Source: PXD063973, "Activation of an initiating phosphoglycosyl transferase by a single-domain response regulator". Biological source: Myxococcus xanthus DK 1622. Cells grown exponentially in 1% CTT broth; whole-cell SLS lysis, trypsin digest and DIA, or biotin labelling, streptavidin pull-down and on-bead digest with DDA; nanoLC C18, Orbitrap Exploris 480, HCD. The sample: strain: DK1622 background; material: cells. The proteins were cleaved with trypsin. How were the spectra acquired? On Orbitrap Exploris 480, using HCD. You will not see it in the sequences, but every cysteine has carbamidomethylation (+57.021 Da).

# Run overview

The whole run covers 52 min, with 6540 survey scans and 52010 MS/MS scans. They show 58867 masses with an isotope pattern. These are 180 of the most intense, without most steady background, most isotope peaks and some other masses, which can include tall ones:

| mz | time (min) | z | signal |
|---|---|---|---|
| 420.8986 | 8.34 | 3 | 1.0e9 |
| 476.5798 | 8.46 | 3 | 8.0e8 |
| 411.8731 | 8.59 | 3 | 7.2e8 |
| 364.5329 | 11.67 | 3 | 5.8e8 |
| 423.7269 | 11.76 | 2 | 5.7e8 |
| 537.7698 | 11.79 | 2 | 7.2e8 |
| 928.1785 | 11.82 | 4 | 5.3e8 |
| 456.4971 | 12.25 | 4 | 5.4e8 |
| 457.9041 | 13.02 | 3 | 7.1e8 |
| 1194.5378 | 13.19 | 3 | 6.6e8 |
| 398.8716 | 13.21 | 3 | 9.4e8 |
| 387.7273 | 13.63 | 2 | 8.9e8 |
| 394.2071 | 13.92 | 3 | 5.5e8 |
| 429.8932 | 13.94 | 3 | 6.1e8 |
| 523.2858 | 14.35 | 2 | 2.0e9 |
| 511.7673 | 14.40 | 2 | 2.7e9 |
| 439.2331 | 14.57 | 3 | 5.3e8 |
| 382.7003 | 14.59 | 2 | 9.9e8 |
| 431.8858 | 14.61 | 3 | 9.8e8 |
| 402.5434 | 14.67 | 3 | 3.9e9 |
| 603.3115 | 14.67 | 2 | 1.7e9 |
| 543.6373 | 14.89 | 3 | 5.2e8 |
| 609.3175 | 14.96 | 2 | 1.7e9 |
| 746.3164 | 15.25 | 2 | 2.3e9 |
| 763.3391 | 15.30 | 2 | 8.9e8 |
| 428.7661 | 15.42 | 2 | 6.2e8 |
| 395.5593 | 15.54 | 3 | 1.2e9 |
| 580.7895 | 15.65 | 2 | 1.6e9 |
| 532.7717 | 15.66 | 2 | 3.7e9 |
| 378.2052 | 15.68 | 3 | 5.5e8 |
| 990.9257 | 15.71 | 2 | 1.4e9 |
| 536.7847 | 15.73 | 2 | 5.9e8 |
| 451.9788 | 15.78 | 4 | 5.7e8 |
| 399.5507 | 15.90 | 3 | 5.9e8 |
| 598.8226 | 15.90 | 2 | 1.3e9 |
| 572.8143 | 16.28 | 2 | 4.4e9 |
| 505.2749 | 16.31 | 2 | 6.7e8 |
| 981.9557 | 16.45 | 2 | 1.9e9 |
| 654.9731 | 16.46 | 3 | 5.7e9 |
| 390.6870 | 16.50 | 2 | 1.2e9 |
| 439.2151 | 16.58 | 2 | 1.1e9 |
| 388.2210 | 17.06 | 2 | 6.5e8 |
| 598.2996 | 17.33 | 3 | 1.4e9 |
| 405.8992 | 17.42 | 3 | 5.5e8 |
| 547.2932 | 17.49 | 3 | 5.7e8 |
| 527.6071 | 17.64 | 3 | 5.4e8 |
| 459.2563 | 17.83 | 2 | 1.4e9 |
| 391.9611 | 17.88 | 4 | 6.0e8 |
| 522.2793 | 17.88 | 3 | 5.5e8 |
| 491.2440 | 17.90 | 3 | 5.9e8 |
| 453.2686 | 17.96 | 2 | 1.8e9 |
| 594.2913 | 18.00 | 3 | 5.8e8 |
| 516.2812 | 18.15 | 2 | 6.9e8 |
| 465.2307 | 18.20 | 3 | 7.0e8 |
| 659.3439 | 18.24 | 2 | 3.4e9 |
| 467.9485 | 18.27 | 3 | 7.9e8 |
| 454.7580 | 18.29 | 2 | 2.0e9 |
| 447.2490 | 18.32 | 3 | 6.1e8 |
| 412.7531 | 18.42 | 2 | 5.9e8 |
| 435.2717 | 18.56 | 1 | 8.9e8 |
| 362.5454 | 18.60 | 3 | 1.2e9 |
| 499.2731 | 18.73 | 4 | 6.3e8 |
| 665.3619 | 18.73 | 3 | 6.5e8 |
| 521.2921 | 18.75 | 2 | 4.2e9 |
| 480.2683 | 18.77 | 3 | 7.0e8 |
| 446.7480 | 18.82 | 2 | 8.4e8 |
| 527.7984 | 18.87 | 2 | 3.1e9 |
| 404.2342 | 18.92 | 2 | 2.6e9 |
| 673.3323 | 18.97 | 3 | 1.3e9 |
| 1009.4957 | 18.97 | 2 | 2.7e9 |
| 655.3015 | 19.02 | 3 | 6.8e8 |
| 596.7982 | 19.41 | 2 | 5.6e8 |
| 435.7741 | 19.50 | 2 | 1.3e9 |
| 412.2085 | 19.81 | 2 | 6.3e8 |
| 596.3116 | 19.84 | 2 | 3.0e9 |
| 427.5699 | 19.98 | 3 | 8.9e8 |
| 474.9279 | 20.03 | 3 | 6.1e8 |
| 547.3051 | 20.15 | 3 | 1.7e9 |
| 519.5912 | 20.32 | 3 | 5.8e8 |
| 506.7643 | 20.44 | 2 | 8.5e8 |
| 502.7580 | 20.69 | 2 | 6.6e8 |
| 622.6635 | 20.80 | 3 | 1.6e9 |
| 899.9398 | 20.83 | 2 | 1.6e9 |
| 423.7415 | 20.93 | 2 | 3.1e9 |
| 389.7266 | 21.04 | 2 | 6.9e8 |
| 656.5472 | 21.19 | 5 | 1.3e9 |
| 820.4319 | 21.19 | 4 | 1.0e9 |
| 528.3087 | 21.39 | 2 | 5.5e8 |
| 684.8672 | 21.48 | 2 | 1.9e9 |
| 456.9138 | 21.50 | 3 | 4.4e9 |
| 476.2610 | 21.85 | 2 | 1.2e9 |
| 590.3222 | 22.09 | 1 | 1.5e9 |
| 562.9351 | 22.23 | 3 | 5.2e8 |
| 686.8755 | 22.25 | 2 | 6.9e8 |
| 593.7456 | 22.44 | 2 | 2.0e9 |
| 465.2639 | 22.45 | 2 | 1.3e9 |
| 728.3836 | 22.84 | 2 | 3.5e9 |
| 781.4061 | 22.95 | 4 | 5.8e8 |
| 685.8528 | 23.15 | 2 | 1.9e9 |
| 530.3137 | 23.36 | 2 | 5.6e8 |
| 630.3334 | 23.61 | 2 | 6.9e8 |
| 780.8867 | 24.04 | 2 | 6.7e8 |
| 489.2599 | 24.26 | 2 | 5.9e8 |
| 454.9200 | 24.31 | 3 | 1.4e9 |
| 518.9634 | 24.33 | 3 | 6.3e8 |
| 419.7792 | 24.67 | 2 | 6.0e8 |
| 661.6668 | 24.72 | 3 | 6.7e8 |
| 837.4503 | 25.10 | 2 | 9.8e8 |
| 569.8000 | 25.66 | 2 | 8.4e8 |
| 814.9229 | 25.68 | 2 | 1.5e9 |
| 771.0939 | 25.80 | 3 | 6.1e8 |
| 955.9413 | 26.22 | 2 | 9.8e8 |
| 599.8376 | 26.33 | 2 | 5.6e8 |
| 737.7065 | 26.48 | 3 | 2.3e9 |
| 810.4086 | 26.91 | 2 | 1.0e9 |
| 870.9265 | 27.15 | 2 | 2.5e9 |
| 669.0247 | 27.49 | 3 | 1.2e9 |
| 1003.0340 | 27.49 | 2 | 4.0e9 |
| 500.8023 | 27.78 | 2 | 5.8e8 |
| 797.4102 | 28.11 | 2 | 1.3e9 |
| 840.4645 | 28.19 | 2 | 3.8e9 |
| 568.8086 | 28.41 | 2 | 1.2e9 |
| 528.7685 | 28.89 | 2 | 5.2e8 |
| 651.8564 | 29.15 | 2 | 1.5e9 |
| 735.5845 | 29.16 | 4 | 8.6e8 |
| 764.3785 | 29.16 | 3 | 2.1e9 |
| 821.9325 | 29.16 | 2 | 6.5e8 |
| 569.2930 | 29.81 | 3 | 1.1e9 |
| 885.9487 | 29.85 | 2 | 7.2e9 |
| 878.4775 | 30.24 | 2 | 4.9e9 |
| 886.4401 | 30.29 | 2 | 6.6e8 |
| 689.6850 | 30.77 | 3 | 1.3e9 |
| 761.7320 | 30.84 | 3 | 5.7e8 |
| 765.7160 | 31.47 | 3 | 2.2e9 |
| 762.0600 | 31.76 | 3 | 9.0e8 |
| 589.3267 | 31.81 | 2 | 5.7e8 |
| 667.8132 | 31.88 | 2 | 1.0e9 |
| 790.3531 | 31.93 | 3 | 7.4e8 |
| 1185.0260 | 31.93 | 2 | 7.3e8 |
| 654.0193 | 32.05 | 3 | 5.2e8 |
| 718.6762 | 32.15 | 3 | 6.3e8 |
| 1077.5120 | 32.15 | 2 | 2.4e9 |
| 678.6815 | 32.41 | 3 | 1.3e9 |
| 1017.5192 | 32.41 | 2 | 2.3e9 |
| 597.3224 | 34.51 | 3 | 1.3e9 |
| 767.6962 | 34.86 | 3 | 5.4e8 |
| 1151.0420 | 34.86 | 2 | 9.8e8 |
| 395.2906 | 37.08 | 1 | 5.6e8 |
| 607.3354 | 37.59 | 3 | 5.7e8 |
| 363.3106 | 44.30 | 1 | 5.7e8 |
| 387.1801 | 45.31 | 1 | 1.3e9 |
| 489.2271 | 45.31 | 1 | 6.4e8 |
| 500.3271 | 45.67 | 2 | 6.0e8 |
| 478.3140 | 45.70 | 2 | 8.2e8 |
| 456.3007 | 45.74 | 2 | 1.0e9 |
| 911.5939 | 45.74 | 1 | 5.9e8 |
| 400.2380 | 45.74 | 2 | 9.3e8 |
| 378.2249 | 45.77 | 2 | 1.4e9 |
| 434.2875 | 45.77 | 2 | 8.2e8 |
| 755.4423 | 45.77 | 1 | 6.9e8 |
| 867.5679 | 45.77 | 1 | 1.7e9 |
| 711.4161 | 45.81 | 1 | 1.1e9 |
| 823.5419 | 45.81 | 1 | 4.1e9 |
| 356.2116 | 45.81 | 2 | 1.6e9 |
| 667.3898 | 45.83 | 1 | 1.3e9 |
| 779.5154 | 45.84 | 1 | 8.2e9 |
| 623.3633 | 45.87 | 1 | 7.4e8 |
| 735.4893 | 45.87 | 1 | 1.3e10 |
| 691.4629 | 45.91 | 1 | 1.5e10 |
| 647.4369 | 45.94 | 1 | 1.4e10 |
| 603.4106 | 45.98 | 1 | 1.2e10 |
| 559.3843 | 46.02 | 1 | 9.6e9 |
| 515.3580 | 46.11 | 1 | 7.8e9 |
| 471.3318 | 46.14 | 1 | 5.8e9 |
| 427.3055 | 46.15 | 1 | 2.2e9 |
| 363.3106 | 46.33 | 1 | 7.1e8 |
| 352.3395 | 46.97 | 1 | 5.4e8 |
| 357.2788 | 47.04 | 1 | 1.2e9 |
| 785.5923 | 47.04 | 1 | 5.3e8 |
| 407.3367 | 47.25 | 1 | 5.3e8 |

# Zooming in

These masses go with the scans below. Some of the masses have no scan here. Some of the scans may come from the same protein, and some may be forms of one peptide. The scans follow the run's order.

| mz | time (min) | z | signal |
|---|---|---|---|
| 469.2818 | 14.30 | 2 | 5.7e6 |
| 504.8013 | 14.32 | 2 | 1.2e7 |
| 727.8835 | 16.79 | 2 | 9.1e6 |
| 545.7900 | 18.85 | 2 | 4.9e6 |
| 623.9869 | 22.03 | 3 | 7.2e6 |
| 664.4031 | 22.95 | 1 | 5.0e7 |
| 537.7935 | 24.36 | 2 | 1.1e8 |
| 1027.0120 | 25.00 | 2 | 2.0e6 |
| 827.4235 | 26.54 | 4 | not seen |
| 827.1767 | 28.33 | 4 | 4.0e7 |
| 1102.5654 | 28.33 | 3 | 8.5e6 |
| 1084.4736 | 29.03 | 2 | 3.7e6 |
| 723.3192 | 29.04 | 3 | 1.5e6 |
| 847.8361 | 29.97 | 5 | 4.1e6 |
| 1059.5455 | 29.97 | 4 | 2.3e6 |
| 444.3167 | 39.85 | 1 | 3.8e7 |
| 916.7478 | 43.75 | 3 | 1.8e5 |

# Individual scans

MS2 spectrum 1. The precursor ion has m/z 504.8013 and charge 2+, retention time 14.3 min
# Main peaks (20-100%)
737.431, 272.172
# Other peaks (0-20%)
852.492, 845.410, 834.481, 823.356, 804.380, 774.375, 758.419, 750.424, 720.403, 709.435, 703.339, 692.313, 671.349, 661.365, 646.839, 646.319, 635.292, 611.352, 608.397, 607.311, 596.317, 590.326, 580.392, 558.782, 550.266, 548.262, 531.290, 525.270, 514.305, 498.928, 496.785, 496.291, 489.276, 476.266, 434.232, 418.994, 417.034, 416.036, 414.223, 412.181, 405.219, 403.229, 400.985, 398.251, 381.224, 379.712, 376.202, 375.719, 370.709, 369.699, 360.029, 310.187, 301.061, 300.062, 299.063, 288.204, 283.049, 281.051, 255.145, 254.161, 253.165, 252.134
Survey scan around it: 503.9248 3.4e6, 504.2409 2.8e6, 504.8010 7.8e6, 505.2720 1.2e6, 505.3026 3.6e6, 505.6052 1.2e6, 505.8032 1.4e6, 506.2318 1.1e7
Marked peaks:
- y2 +PR, 272.17
- y5 +PLE, 611.35
- b4, 398.25
- b7 +PLE, 737.43
- b8 +P, 834.48
- y2-H2O, 254.16
- y2-NH3, 255.15
- y6-NH3, 750.42
- y6-NH3++, 375.72
- b4-NH3, 381.22
- b7-NH3, 720.40
- a7, 709.44
- precursor-NH3++, 496.29
Ranked matches: {"AGIRPLEPR": "99%"}
Probable co-eluting peptide: AKQVIEAGADQDLR (3+), giving y2 288.20, y3 403.23, y4 531.29, y5 646.32, y7 774.38, y8 845.41

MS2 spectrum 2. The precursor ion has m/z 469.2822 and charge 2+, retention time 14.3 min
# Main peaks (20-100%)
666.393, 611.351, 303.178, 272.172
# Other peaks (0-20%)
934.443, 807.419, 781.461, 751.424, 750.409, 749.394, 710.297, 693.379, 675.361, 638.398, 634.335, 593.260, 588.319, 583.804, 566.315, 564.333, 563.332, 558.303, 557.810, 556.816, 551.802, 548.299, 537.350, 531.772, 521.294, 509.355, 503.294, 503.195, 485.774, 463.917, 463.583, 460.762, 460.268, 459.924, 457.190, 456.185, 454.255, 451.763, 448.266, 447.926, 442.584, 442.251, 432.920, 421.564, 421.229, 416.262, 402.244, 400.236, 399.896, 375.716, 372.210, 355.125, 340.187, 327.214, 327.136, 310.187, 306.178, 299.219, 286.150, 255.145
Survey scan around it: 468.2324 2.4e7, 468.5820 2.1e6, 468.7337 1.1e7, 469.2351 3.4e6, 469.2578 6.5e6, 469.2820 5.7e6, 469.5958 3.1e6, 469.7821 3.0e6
Marked peaks: none
Ranked matches: none found

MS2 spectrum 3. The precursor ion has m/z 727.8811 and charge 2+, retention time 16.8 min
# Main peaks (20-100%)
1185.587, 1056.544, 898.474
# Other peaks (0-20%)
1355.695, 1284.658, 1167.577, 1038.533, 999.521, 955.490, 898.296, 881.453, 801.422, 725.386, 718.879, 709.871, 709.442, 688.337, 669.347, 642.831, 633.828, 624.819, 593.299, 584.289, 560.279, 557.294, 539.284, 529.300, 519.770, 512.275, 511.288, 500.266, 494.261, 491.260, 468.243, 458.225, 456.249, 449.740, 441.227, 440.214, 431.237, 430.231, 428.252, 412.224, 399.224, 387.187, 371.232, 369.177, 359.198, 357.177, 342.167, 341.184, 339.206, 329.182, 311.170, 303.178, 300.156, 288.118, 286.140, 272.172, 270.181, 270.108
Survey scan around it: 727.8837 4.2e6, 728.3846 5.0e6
Marked peaks:
- y2 +QR, 303.18
- y3 +Q, 431.24
- y4 +E, 560.28
- y5 +Q, 688.34
- y6 +L, 801.42
- y7 +P, 898.47
- y7++, 449.74
- y8 +T, 999.52
- y8++, 500.27
- y9 +G, 1056.54
- y10 +E, 1185.59
- y10++, 593.30
- y11 +V, 1284.66
- y11++, 642.83
- y12 +A, 1355.70
- b3 +VAV, 270.18
- b4 +E, 399.22
- b5 +G, 456.25
- b6 +T, 557.29
- y7-NH3, 881.45
- y7-NH3++, 441.23
- y8-H2O++, 491.26
- y9-H2O, 1038.53
- y9-H2O++, 519.77
- y10-H2O, 1167.58
- y10-H2O++, 584.29
- y11-H2O++, 633.83
- y12-H2O++, 669.35
- b6-H2O, 539.28
- a4, 371.23
- a5, 428.25
- a6, 529.30
- precursor-H2O++, 718.88
- internal EGT-H2O, 270.11
- internal VEG, 286.14
- internal EGT, 288.12
- internal AVE, 300.16
- internal PLQ, 339.21
- internal AVEG, 357.18
- internal VEGT, 387.19
- internal PLQE, 468.24
Ranked matches: {"VAVEGTPLQEQQR": "99%"}

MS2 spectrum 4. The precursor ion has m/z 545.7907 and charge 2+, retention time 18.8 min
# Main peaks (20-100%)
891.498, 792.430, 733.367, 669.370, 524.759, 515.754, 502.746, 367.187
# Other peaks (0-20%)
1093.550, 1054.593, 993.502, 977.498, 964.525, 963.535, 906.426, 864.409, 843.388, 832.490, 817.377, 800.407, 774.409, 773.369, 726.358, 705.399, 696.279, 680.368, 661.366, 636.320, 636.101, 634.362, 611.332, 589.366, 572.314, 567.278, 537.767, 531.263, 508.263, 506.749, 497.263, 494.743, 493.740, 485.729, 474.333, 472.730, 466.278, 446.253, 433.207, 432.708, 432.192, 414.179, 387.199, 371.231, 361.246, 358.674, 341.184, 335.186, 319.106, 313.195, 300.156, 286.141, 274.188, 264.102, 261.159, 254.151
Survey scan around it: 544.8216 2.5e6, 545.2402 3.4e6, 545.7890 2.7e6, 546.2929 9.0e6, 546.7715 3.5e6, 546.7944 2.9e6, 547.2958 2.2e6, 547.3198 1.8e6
Marked peaks:
- y2 +VR, 274.19
- y5 +QSM[Oxidation], 636.32
- y6 +P, 733.37
- y6++, 367.19
- y7 +M, 864.41
- y7++, 432.71
- y8 +L, 977.50
- y5-CH4SO, 572.31
- y6-CH4SO, 669.37
- y6-CH4SO++, 335.19
- y6-NH3++, 358.67
- y7-CH4SO, 800.41
Ranked matches: {"ILMPQSM[Oxidation]VR": "99%"}

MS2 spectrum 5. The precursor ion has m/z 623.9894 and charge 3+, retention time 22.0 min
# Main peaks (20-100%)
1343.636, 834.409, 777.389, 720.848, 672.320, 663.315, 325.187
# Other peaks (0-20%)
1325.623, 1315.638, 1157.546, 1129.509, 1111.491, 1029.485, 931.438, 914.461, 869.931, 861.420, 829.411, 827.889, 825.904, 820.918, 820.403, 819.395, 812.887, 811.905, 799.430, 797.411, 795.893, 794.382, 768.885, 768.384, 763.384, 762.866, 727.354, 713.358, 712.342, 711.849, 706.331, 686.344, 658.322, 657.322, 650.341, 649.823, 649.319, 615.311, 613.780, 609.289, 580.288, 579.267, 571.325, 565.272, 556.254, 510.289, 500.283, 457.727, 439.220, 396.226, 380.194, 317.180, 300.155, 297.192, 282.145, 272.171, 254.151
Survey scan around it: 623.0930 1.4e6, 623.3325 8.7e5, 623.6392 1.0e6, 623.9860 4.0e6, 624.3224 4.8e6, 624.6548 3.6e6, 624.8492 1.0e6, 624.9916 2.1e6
Marked peaks:
- y3 +NAL, 317.18
- b6, 657.32
- b7 +H, 794.38
- b8 +H, 931.44
- b10 +PE, 1157.55
- b10++, 579.27
- b12 +SV, 1343.64
- b12++, 672.32
- b13++ +P, 720.85
- b14++ +I, 777.39
- b15++ +N, 834.41
- b16++ +A, 869.93
- y3-NH3, 300.16
- y5-NH3, 510.29
- y13-NH3++, 727.35
- b11-H2O++, 613.78
- b12-H2O, 1325.62
- b12-H2O++, 663.32
- b13-H2O++, 711.85
- b13-NH3++, 712.34
- b14-H2O++, 768.38
- b14-NH3++, 768.89
- b15-NH3++, 825.90
- b16-NH3++, 861.42
- a12, 1315.64
- internal PIN, 325.19
- internal PINA, 396.23
Ranked matches: {"TLANQEHHPESVPINAL": "99%"}

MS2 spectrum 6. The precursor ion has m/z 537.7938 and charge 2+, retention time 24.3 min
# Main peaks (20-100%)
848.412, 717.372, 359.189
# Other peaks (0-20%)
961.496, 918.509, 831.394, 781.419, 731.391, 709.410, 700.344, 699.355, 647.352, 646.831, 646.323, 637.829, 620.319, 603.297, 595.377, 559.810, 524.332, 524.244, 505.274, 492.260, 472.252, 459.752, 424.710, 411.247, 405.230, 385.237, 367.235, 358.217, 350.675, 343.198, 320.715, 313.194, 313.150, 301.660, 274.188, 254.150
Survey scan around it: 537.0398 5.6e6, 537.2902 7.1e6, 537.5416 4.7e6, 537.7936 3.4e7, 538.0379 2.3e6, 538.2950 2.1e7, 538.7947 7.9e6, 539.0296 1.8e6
Relative to scan 4, this peptide measures about 15.99 Da lighter. Shared peaks include scan 4's y2. Shifted by that mass, divided by the ion's charge: that scan's y5 to 620.32, y6 to 717.37, y6++ to 359.19, y7 to 848.41, y7++ to 424.71.
Marked peaks:
- y2 +VR, 274.19
- y3 +M, 405.23
- y4 +S, 492.26
- y5 +Q, 620.32
- y6 +P, 717.37
- y6++, 359.19
- y7 +M, 848.41
- y7++, 424.71
- y8 +L, 961.50
- b3 +ILM, 358.22
- y5-NH3, 603.30
- y5-H2O++, 301.66
- y6-H2O, 699.36
- y6-NH3, 700.34
- y6-NH3++, 350.68
- y8-H2O++, 472.25
- internal PQS, 313.15
Ranked matches: {"ILMPQSMVR": "99%"}

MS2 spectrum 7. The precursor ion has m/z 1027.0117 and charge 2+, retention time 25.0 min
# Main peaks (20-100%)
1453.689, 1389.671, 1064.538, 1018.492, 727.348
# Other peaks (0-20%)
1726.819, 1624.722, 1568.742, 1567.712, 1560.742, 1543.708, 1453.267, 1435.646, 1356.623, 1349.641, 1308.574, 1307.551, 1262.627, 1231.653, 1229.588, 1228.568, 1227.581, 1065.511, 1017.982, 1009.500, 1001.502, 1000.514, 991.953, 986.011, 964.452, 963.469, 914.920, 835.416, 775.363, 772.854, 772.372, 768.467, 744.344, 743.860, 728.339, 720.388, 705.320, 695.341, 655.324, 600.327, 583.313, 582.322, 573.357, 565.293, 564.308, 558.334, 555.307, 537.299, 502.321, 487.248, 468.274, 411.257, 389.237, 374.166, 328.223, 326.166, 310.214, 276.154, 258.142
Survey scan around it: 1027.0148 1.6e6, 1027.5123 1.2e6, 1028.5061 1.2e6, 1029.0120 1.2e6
Marked peaks:
- y2 +EK, 276.15
- y3 +L, 389.24
- y4 +L, 502.32
- y5 +A, 573.36
- y6 +M[Oxidation], 720.39
- y7 +D, 835.42
- y8 +Q, 963.47
- y9 +T, 1064.54
- y10 +Y, 1227.58
- y11 +E, 1356.62
- y12 +P, 1453.69
- y12++, 727.35
- y13 +N, 1567.71
- y14 +G, 1624.72
- b3 +LLT, 328.22
- b6 +TGN, 600.33
- y2-H2O, 258.14
- y12-CH4SO, 1389.67
- y12-H2O, 1435.65
- y12-CH4SO++, 695.34
- y13-H2O++, 775.36
- y14-CH4SO, 1560.74
- b3-H2O, 310.21
- b4-H2O, 411.26
- b5-H2O, 468.27
- b6-H2O, 582.32
- b6-NH3, 583.31
- precursor-H2O++, 1017.98
- precursor-NH3++, 1018.49
- internal TTGN, 374.17
Ranked matches: {"LLTTGNPEYTQDM[Oxidation]ALLEK": "99%"}

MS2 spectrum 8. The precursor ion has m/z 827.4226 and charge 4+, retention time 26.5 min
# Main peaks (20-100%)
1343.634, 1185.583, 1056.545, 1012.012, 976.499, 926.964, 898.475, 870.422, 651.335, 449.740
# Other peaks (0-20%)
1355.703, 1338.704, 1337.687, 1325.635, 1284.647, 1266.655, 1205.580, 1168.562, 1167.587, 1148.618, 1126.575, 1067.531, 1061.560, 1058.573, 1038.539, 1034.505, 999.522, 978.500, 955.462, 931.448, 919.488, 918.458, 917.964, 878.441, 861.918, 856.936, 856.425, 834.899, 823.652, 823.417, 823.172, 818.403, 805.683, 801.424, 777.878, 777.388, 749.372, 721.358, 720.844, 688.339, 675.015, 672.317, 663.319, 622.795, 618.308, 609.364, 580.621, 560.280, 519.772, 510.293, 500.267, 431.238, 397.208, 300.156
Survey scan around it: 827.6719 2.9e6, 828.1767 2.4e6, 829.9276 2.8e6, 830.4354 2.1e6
Relative to scan 5, the neutral mass is about 1436.71 Da heavier. The peaks in common include scan 5's b8, b12, b12++, b13++ and b14++.
Marked peaks:
- y3 +QQR, 431.24
- y4 +E, 560.28
- y5 +Q, 688.34
- y6 +L, 801.42
- y7 +P, 898.48
- y7++, 449.74
- y8 +T, 999.52
- y8++, 500.27
- y9 +G, 1056.55
- y10 +E, 1185.58
- y11 +V, 1284.65
- y12 +A, 1355.70
- b8, 931.45
- b11++ +PES, 622.80
- b12 +V, 1343.63
- b12++, 672.32
- b13++ +P, 720.84
- b14++ +I, 777.39
- b15++ +N[Deamidated], 834.90
- b16++ +A, 870.42
- b16+++, 580.62
- b17++ +L, 926.96
- b17+++, 618.31
- b18++ +V, 976.50
- b18+++, 651.34
- b19++ +A, 1012.01
- b19+++, 675.02
- b20++ +V, 1061.56
- y9-H2O, 1038.54
- y9-H2O++, 519.77
- y10-H2O, 1167.59
- y10-NH3, 1168.56
- y11-H2O, 1266.66
- y12-H2O, 1337.69
- b12-H2O, 1325.64
- b12-H2O++, 663.32
- b16-NH3++, 861.92
- b17-H2O++, 917.96
- b17-NH3++, 918.46
- precursor-NH3++++, 823.17
- internal IN[Deamidated]A, 300.16
- internal PIN[Deamidated]A, 397.21
- internal PIN[Deamidated]AL, 510.29
- internal PIN[Deamidated]ALV, 609.36
- precursor-NH3++++ isotope, 823.42
Ranked matches: {"TLANQEHHPESVPIN[Deamidated]ALVAVEGTPLQEQQR": "95%"}

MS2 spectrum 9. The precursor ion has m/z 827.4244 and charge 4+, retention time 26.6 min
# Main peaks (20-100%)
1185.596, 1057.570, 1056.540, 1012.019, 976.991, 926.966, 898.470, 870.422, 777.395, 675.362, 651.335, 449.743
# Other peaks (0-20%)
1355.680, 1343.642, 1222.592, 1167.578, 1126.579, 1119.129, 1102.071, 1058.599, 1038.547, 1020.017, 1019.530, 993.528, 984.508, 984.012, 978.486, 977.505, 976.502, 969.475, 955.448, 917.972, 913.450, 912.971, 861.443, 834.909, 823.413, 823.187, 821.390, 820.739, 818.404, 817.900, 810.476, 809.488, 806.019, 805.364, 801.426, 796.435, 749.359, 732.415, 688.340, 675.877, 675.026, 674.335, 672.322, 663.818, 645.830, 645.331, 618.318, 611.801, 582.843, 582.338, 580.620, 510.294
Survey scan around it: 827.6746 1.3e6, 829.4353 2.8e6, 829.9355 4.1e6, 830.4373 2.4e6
Same precursor as scan 8 and at about the same time. The peaks in common include that scan's b19+++, y5, y6, y7, y7++, y9, y10 and y12.
Marked peaks:
- y5, 688.34
- y6 +L, 801.43
- y7 +P, 898.47
- y7++, 449.74
- y9 +GT, 1056.54
- y10 +E, 1185.60
- y12 +AV, 1355.68
- b12, 1343.64
- b12++, 672.32
- b14++ +PI, 777.40
- b15++ +N[Deamidated], 834.91
- b16++ +A, 870.42
- b16+++, 580.62
- b17++ +L, 926.97
- b17+++, 618.32
- b18++ +V, 976.50
- b18+++, 651.34
- b19++ +A, 1012.02
- b19+++, 675.03
- y9-H2O, 1038.55
- y10-H2O, 1167.58
- b12-NH3++, 663.82
- b17-H2O++, 917.97
- internal PIN[Deamidated]AL, 510.29
Ranked matches: {"TLANQEHHPESVPIN[Deamidated]ALVAVEGTPLQEQQR": "90%"}

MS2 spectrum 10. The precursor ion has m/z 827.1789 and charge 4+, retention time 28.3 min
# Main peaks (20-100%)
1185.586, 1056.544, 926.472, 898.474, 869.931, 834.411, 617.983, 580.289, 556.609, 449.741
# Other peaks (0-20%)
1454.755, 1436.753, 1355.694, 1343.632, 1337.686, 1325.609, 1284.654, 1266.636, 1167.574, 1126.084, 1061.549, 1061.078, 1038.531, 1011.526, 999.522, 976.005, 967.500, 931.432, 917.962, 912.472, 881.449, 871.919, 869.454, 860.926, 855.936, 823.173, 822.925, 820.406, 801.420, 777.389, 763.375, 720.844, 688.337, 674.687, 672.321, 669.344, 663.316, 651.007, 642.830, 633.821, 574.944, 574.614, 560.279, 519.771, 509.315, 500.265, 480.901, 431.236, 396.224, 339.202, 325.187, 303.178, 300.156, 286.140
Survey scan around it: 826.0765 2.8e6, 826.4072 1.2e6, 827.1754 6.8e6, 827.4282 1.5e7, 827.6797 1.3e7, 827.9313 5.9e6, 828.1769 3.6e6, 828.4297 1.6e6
Compared with scan 8, the neutral mass is about 0.97 Da lighter. Shared peaks include scan 8's y7, y7++, y8, y8++, y9, y10, y11 and y12. Shifted by that mass, divided by the ion's charge: that scan's b15++ to 834.41, b16++ to 869.93, b16+++ to 580.29, b17++ to 926.47, b17+++ to 617.98.
Marked peaks:
- y2 +QR, 303.18
- y3 +Q, 431.24
- y4 +E, 560.28
- y5 +Q, 688.34
- y6 +L, 801.42
- y7 +P, 898.47
- y7++, 449.74
- y8 +T, 999.52
- y8++, 500.27
- y9 +G, 1056.54
- y10 +E, 1185.59
- y11 +V, 1284.65
- y11++, 642.83
- y12 +A, 1355.69
- y13 +V, 1454.76
- b8, 931.43
- b12, 1343.63
- b12++, 672.32
- b13++ +P, 720.84
- b13+++, 480.90
- b14++ +I, 777.39
- b15++ +N, 834.41
- b15+++, 556.61
- b16++ +A, 869.93
- b16+++, 580.29
- b17++ +L, 926.47
- b17+++, 617.98
- b18++ +V, 976.01
- b18+++, 651.01
- b19++ +A, 1011.53
- b19+++, 674.69
- y7-NH3, 881.45
- y9-H2O, 1038.53
- y9-H2O++, 519.77
- y10-H2O, 1167.57
- y11-H2O, 1266.64
- y11-H2O++, 633.82
- y12-H2O, 1337.69
- y12-H2O++, 669.34
- y13-H2O, 1436.75
- b12-H2O++, 663.32
- b16-H2O++, 860.93
- b17-NH3++, 917.96
- b18-NH3++, 967.50
- precursor-NH3++++, 822.93
- internal VEG, 286.14
- internal AVE, 300.16
- internal PIN, 325.19
- internal PLQ, 339.20
- internal PINA, 396.22
- precursor-NH3++++ isotope, 823.17
Ranked matches: {"TLANQEHHPESVPINALVAVEGTPLQEQQR": "99%"}

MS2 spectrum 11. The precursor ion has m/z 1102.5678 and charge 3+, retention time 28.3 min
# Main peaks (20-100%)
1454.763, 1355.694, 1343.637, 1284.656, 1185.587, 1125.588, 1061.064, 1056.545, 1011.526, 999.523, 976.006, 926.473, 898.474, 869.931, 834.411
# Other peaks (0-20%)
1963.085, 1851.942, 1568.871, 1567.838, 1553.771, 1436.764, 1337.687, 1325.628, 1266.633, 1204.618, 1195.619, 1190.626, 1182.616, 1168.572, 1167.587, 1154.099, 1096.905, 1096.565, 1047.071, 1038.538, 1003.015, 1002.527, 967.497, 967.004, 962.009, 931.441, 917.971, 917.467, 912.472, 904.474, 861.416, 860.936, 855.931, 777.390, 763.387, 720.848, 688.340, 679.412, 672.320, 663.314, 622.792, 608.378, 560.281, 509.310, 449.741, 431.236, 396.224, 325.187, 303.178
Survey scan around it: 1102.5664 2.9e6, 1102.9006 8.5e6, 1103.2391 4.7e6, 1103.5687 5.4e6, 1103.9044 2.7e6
Same neutral mass as scan 10, at another charge and at about the same time. Shared peaks include that scan's y7, y7++, y8, y9, y10, y11, y12 and y13.
Marked peaks:
- y2 +QR, 303.18
- y3 +Q, 431.24
- y4 +E, 560.28
- y5 +Q, 688.34
- y7 +PL, 898.47
- y7++, 449.74
- y8 +T, 999.52
- y9 +G, 1056.55
- y10 +E, 1185.59
- y11 +V, 1284.66
- y12 +A, 1355.69
- y13 +V, 1454.76
- y14 +L, 1567.84
- b8, 931.44
- b11++ +PES, 622.79
- b12 +V, 1343.64
- b12++, 672.32
- b13++ +P, 720.85
- b14 +I, 1553.77
- b14++, 777.39
- b15++ +N, 834.41
- b16++ +A, 869.93
- b17 +L, 1851.94
- b17++, 926.47
- b18++ +V, 976.01
- b19++ +A, 1011.53
- b20++ +V, 1061.06
- b21++ +E, 1125.59
- b22++ +G, 1154.10
- b23++ +T, 1204.62
- y9-H2O, 1038.54
- y10-H2O, 1167.59
- y12-H2O, 1337.69
- y13-H2O, 1436.76
- b12-H2O, 1325.63
- b12-H2O++, 663.31
- b16-NH3++, 861.42
- b17-H2O++, 917.47
- b18-H2O++, 967.00
- b18-NH3++, 967.50
- b19-H2O++, 1002.53
- b19-NH3++, 1003.02
- b23-H2O++, 1195.62
- precursor-H2O+++, 1096.57
- internal PIN, 325.19
- internal PINA, 396.22
- internal PINAL, 509.31
- internal PINALV, 608.38
- b17-H2O++ isotope, 917.97
- precursor-H2O+++ isotope, 1096.91
Ranked matches: {"TLANQEHHPESVPINALVAVEGTPLQEQQR": "99%"}

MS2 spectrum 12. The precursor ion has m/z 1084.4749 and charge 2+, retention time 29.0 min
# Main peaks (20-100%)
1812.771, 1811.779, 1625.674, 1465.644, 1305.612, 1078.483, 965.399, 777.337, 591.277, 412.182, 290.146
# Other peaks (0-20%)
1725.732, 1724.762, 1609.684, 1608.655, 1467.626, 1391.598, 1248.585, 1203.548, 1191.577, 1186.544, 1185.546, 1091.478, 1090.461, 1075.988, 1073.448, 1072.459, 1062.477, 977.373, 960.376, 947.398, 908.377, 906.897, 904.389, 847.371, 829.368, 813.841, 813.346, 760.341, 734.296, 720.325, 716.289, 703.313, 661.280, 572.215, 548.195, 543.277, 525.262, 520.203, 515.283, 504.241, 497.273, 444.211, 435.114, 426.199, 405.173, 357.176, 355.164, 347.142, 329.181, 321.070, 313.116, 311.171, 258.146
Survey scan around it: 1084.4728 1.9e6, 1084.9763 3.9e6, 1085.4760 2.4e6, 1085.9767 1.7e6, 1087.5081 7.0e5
Marked peaks:
- y2 +DR, 290.15
- y3 +D, 405.17
- y4 +V, 504.24
- y5 +S, 591.28
- y6 +E, 720.33
- y7 +G, 777.34
- y8 +M, 908.38
- y9 +G, 965.40
- y10 +I, 1078.48
- y11 +I, 1191.58
- y12 +G, 1248.59
- y13 +G, 1305.61
- y14 +C, 1465.64
- y15 +C, 1625.67
- y15++, 813.35
- y16 +V, 1724.76
- y17 +S, 1811.78
- b4, 357.18
- b5 +S, 444.21
- b6 +V, 543.28
- b7 +C, 703.31
- b10 +CGG, 977.37
- b11 +I, 1090.46
- b12 +I, 1203.55
- b14 +GM, 1391.60
- y9-H2O, 947.40
- y15-NH3, 1608.66
- b5-H2O, 426.20
- b6-H2O, 525.26
- b11-H2O, 1072.46
- b12-H2O, 1185.55
- a4, 329.18
- a6, 515.28
- a11, 1062.48
- internal GIS, 258.15
- internal CC, 321.07
- internal CCGG, 435.11
- y15++ isotope, 813.84
- b12-H2O isotope, 1186.54
- y17 isotope, 1812.77
Ranked matches: {"DAGISVCCGGIIGMGESVDDR": "99%"}

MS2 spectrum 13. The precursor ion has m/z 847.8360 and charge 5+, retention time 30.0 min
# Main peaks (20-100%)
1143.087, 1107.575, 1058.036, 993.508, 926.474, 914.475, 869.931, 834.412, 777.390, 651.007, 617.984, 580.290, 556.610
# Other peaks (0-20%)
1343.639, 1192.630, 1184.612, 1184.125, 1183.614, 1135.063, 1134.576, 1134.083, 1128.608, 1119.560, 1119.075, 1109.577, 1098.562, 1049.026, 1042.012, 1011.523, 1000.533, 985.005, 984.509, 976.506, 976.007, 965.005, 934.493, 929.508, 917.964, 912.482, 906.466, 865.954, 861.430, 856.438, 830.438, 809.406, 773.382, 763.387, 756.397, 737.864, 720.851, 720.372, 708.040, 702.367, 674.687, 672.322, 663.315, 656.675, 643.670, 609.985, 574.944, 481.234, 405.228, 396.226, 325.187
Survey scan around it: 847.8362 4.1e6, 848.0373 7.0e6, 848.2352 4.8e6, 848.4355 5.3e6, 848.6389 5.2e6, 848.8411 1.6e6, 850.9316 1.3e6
Compared with scan 10, this peptide measures about 929.46 Da heavier. Shared peaks include that scan's b16++, b16+++, b17++, b17+++, b18++, b18+++, b19++ and b19+++. Moved by the same mass, divided by the ion's charge: that scan's y7++ to 914.48 (y15++ here), y8++ to 965.01 (y16++ here), y11++ to 1107.58 (y19++ here).
Marked peaks:
- y3 +MVR, 405.23
- y6 +TVD, 720.37
- y13++, 809.41
- y14++ +L, 865.95
- y15++ +P, 914.48
- y15+++, 609.99
- y16++ +T, 965.01
- y16+++, 643.67
- y17++ +G, 993.51
- y18++ +E, 1058.04
- y19++ +V, 1107.58
- y20++ +A, 1143.09
- b12, 1343.64
- b12++, 672.32
- b13++ +P, 720.85
- b14++ +I, 777.39
- b15++ +N, 834.41
- b15+++, 556.61
- b16++ +A, 869.93
- b16+++, 580.29
- b17++ +L, 926.47
- b17+++, 617.98
- b18++ +V, 976.01
- b18+++, 651.01
- b19++ +A, 1011.52
- b19+++, 674.69
- y6-H2O, 702.37
- y17-H2O++, 984.51
- y17-NH3++, 985.01
- y18-H2O++, 1049.03
- y19-H2O++, 1098.56
- y20-H2O++, 1134.08
- y20-NH3++, 1134.58
- y21-H2O++, 1183.61
- b12-H2O++, 663.32
- b17-NH3++, 917.96
- internal PIN, 325.19
- internal PINA, 396.23
- b18++ isotope, 976.51
- y21-H2O++ isotope, 1184.13
Ranked matches: {"TLANQEHHPESVPINALVAVEGTPLQEQQRVETVDMVR": "90%"}

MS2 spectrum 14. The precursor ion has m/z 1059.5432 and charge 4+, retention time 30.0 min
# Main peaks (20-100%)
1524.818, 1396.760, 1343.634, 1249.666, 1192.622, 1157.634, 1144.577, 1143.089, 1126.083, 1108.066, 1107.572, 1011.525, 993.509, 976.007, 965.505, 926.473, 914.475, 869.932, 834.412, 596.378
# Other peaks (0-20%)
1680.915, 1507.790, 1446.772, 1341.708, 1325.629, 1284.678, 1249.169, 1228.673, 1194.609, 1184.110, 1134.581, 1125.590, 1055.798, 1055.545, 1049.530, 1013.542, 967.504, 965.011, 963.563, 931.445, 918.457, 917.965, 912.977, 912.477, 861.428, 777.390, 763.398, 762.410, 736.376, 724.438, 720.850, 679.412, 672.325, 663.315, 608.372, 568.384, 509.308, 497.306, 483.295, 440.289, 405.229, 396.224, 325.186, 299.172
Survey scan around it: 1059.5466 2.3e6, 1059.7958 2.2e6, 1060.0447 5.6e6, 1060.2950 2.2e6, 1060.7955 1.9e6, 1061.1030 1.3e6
The same neutral mass as scan 13, at another charge and at about the same time. Recurring here: that scan's b18++, b19++, y3, y15++, y16++, y17++, y19++ and y20++.
Marked peaks:
- y3 +MVR, 405.23
- y15++, 914.48
- y16++ +T, 965.01
- y17++ +G, 993.51
- y19++ +VE, 1107.57
- y20++ +A, 1143.09
- y21++ +V, 1192.62
- y22++ +L, 1249.17
- y23++ +A, 1284.68
- y24++ +N, 1341.71
- y26++ +PI, 1446.77
- b8, 931.45
- b12, 1343.63
- b12++, 672.33
- b13++ +P, 720.85
- b14++ +I, 777.39
- b15++ +N, 834.41
- b16++ +A, 869.93
- b17++ +L, 926.47
- b18++ +V, 976.01
- b19++ +A, 1011.53
- b21++ +VE, 1125.59
- y12-H2O++, 736.38
- y18-NH3++, 1049.53
- y20-NH3++, 1134.58
- y21-NH3++, 1184.11
- b12-H2O, 1325.63
- b12-H2O++, 663.32
- b16-NH3++, 861.43
- b17-NH3++, 917.97
- b18-NH3++, 967.50
- internal LAN, 299.17
- internal PIN, 325.19
- internal PINA, 396.22
- internal PINAL, 509.31
- y16++ isotope, 965.51
- y19++ isotope, 1108.07
- b21++ isotope, 1126.08
- y22++ isotope, 1249.67
Ranked matches: {"TLANQEHHPESVPINALVAVEGTPLQEQQRVETVDMVR": "90%"}

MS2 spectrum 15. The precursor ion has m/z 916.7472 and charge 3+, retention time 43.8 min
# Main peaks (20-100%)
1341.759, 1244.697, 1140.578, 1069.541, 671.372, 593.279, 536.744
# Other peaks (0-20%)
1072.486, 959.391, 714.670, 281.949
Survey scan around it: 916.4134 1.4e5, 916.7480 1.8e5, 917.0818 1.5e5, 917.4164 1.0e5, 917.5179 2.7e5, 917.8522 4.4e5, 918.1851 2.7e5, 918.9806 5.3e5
Marked peaks:
- y10, 1069.54
- y11 +A, 1140.58
- b8, 959.39
- b9 +L, 1072.49
Ranked matches: {"QQMNEEAQLLCMMAGANSLFFGEK with an M+1 precursor": "60%"}

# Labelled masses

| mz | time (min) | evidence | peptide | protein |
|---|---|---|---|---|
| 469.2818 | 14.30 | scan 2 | unassigned | - |
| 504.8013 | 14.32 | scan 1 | AGIRPLEPR | bioB |
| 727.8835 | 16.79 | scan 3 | VAVEGTPLQEQQR | bioB |
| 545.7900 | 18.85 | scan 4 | ILMPQSM[Oxidation]VR | bioB |
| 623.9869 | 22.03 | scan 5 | TLANQEHHPESVPINAL | bioB |
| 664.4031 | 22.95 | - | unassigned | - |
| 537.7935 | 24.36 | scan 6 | ILMPQSMVR | bioB |
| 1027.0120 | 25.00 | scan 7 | LLTTGNPEYTQDM[Oxidation]ALLEK | bioB |
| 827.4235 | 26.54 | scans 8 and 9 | TLANQEHHPESVPIN[Deamidated]ALVAVEGTPLQEQQR | bioB |
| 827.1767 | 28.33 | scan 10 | TLANQEHHPESVPINALVAVEGTPLQEQQR | bioB |
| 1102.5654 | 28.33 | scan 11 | TLANQEHHPESVPINALVAVEGTPLQEQQR | bioB |
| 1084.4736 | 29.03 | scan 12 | DAGISVCCGGIIGMGESVDDR | bioB |
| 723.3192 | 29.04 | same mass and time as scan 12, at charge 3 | DAGISVCCGGIIGMGESVDDR | bioB |
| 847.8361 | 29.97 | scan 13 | TLANQEHHPESVPINALVAVEGTPLQEQQRVETVDMVR | bioB |
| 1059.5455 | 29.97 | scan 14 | TLANQEHHPESVPINALVAVEGTPLQEQQRVETVDMVR | bioB |
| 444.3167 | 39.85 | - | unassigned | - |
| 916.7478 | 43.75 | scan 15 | QQMNEEAQLLCMMAGANSLFFGEK with an M+1 precursor (uncertain) | bioB, if the peptide is right |

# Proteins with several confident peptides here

- Scans 1, 3, 4, 5, 6, 7, 8, 9, 10, 11, 12, 13 and 14: 8 peptides of Biotin synthase (bioB, Q1DCV9). These scans cover residues 209-229, 235-272, 279-287 and 317-343 of its 346 residues. Scan 15 may belong here too.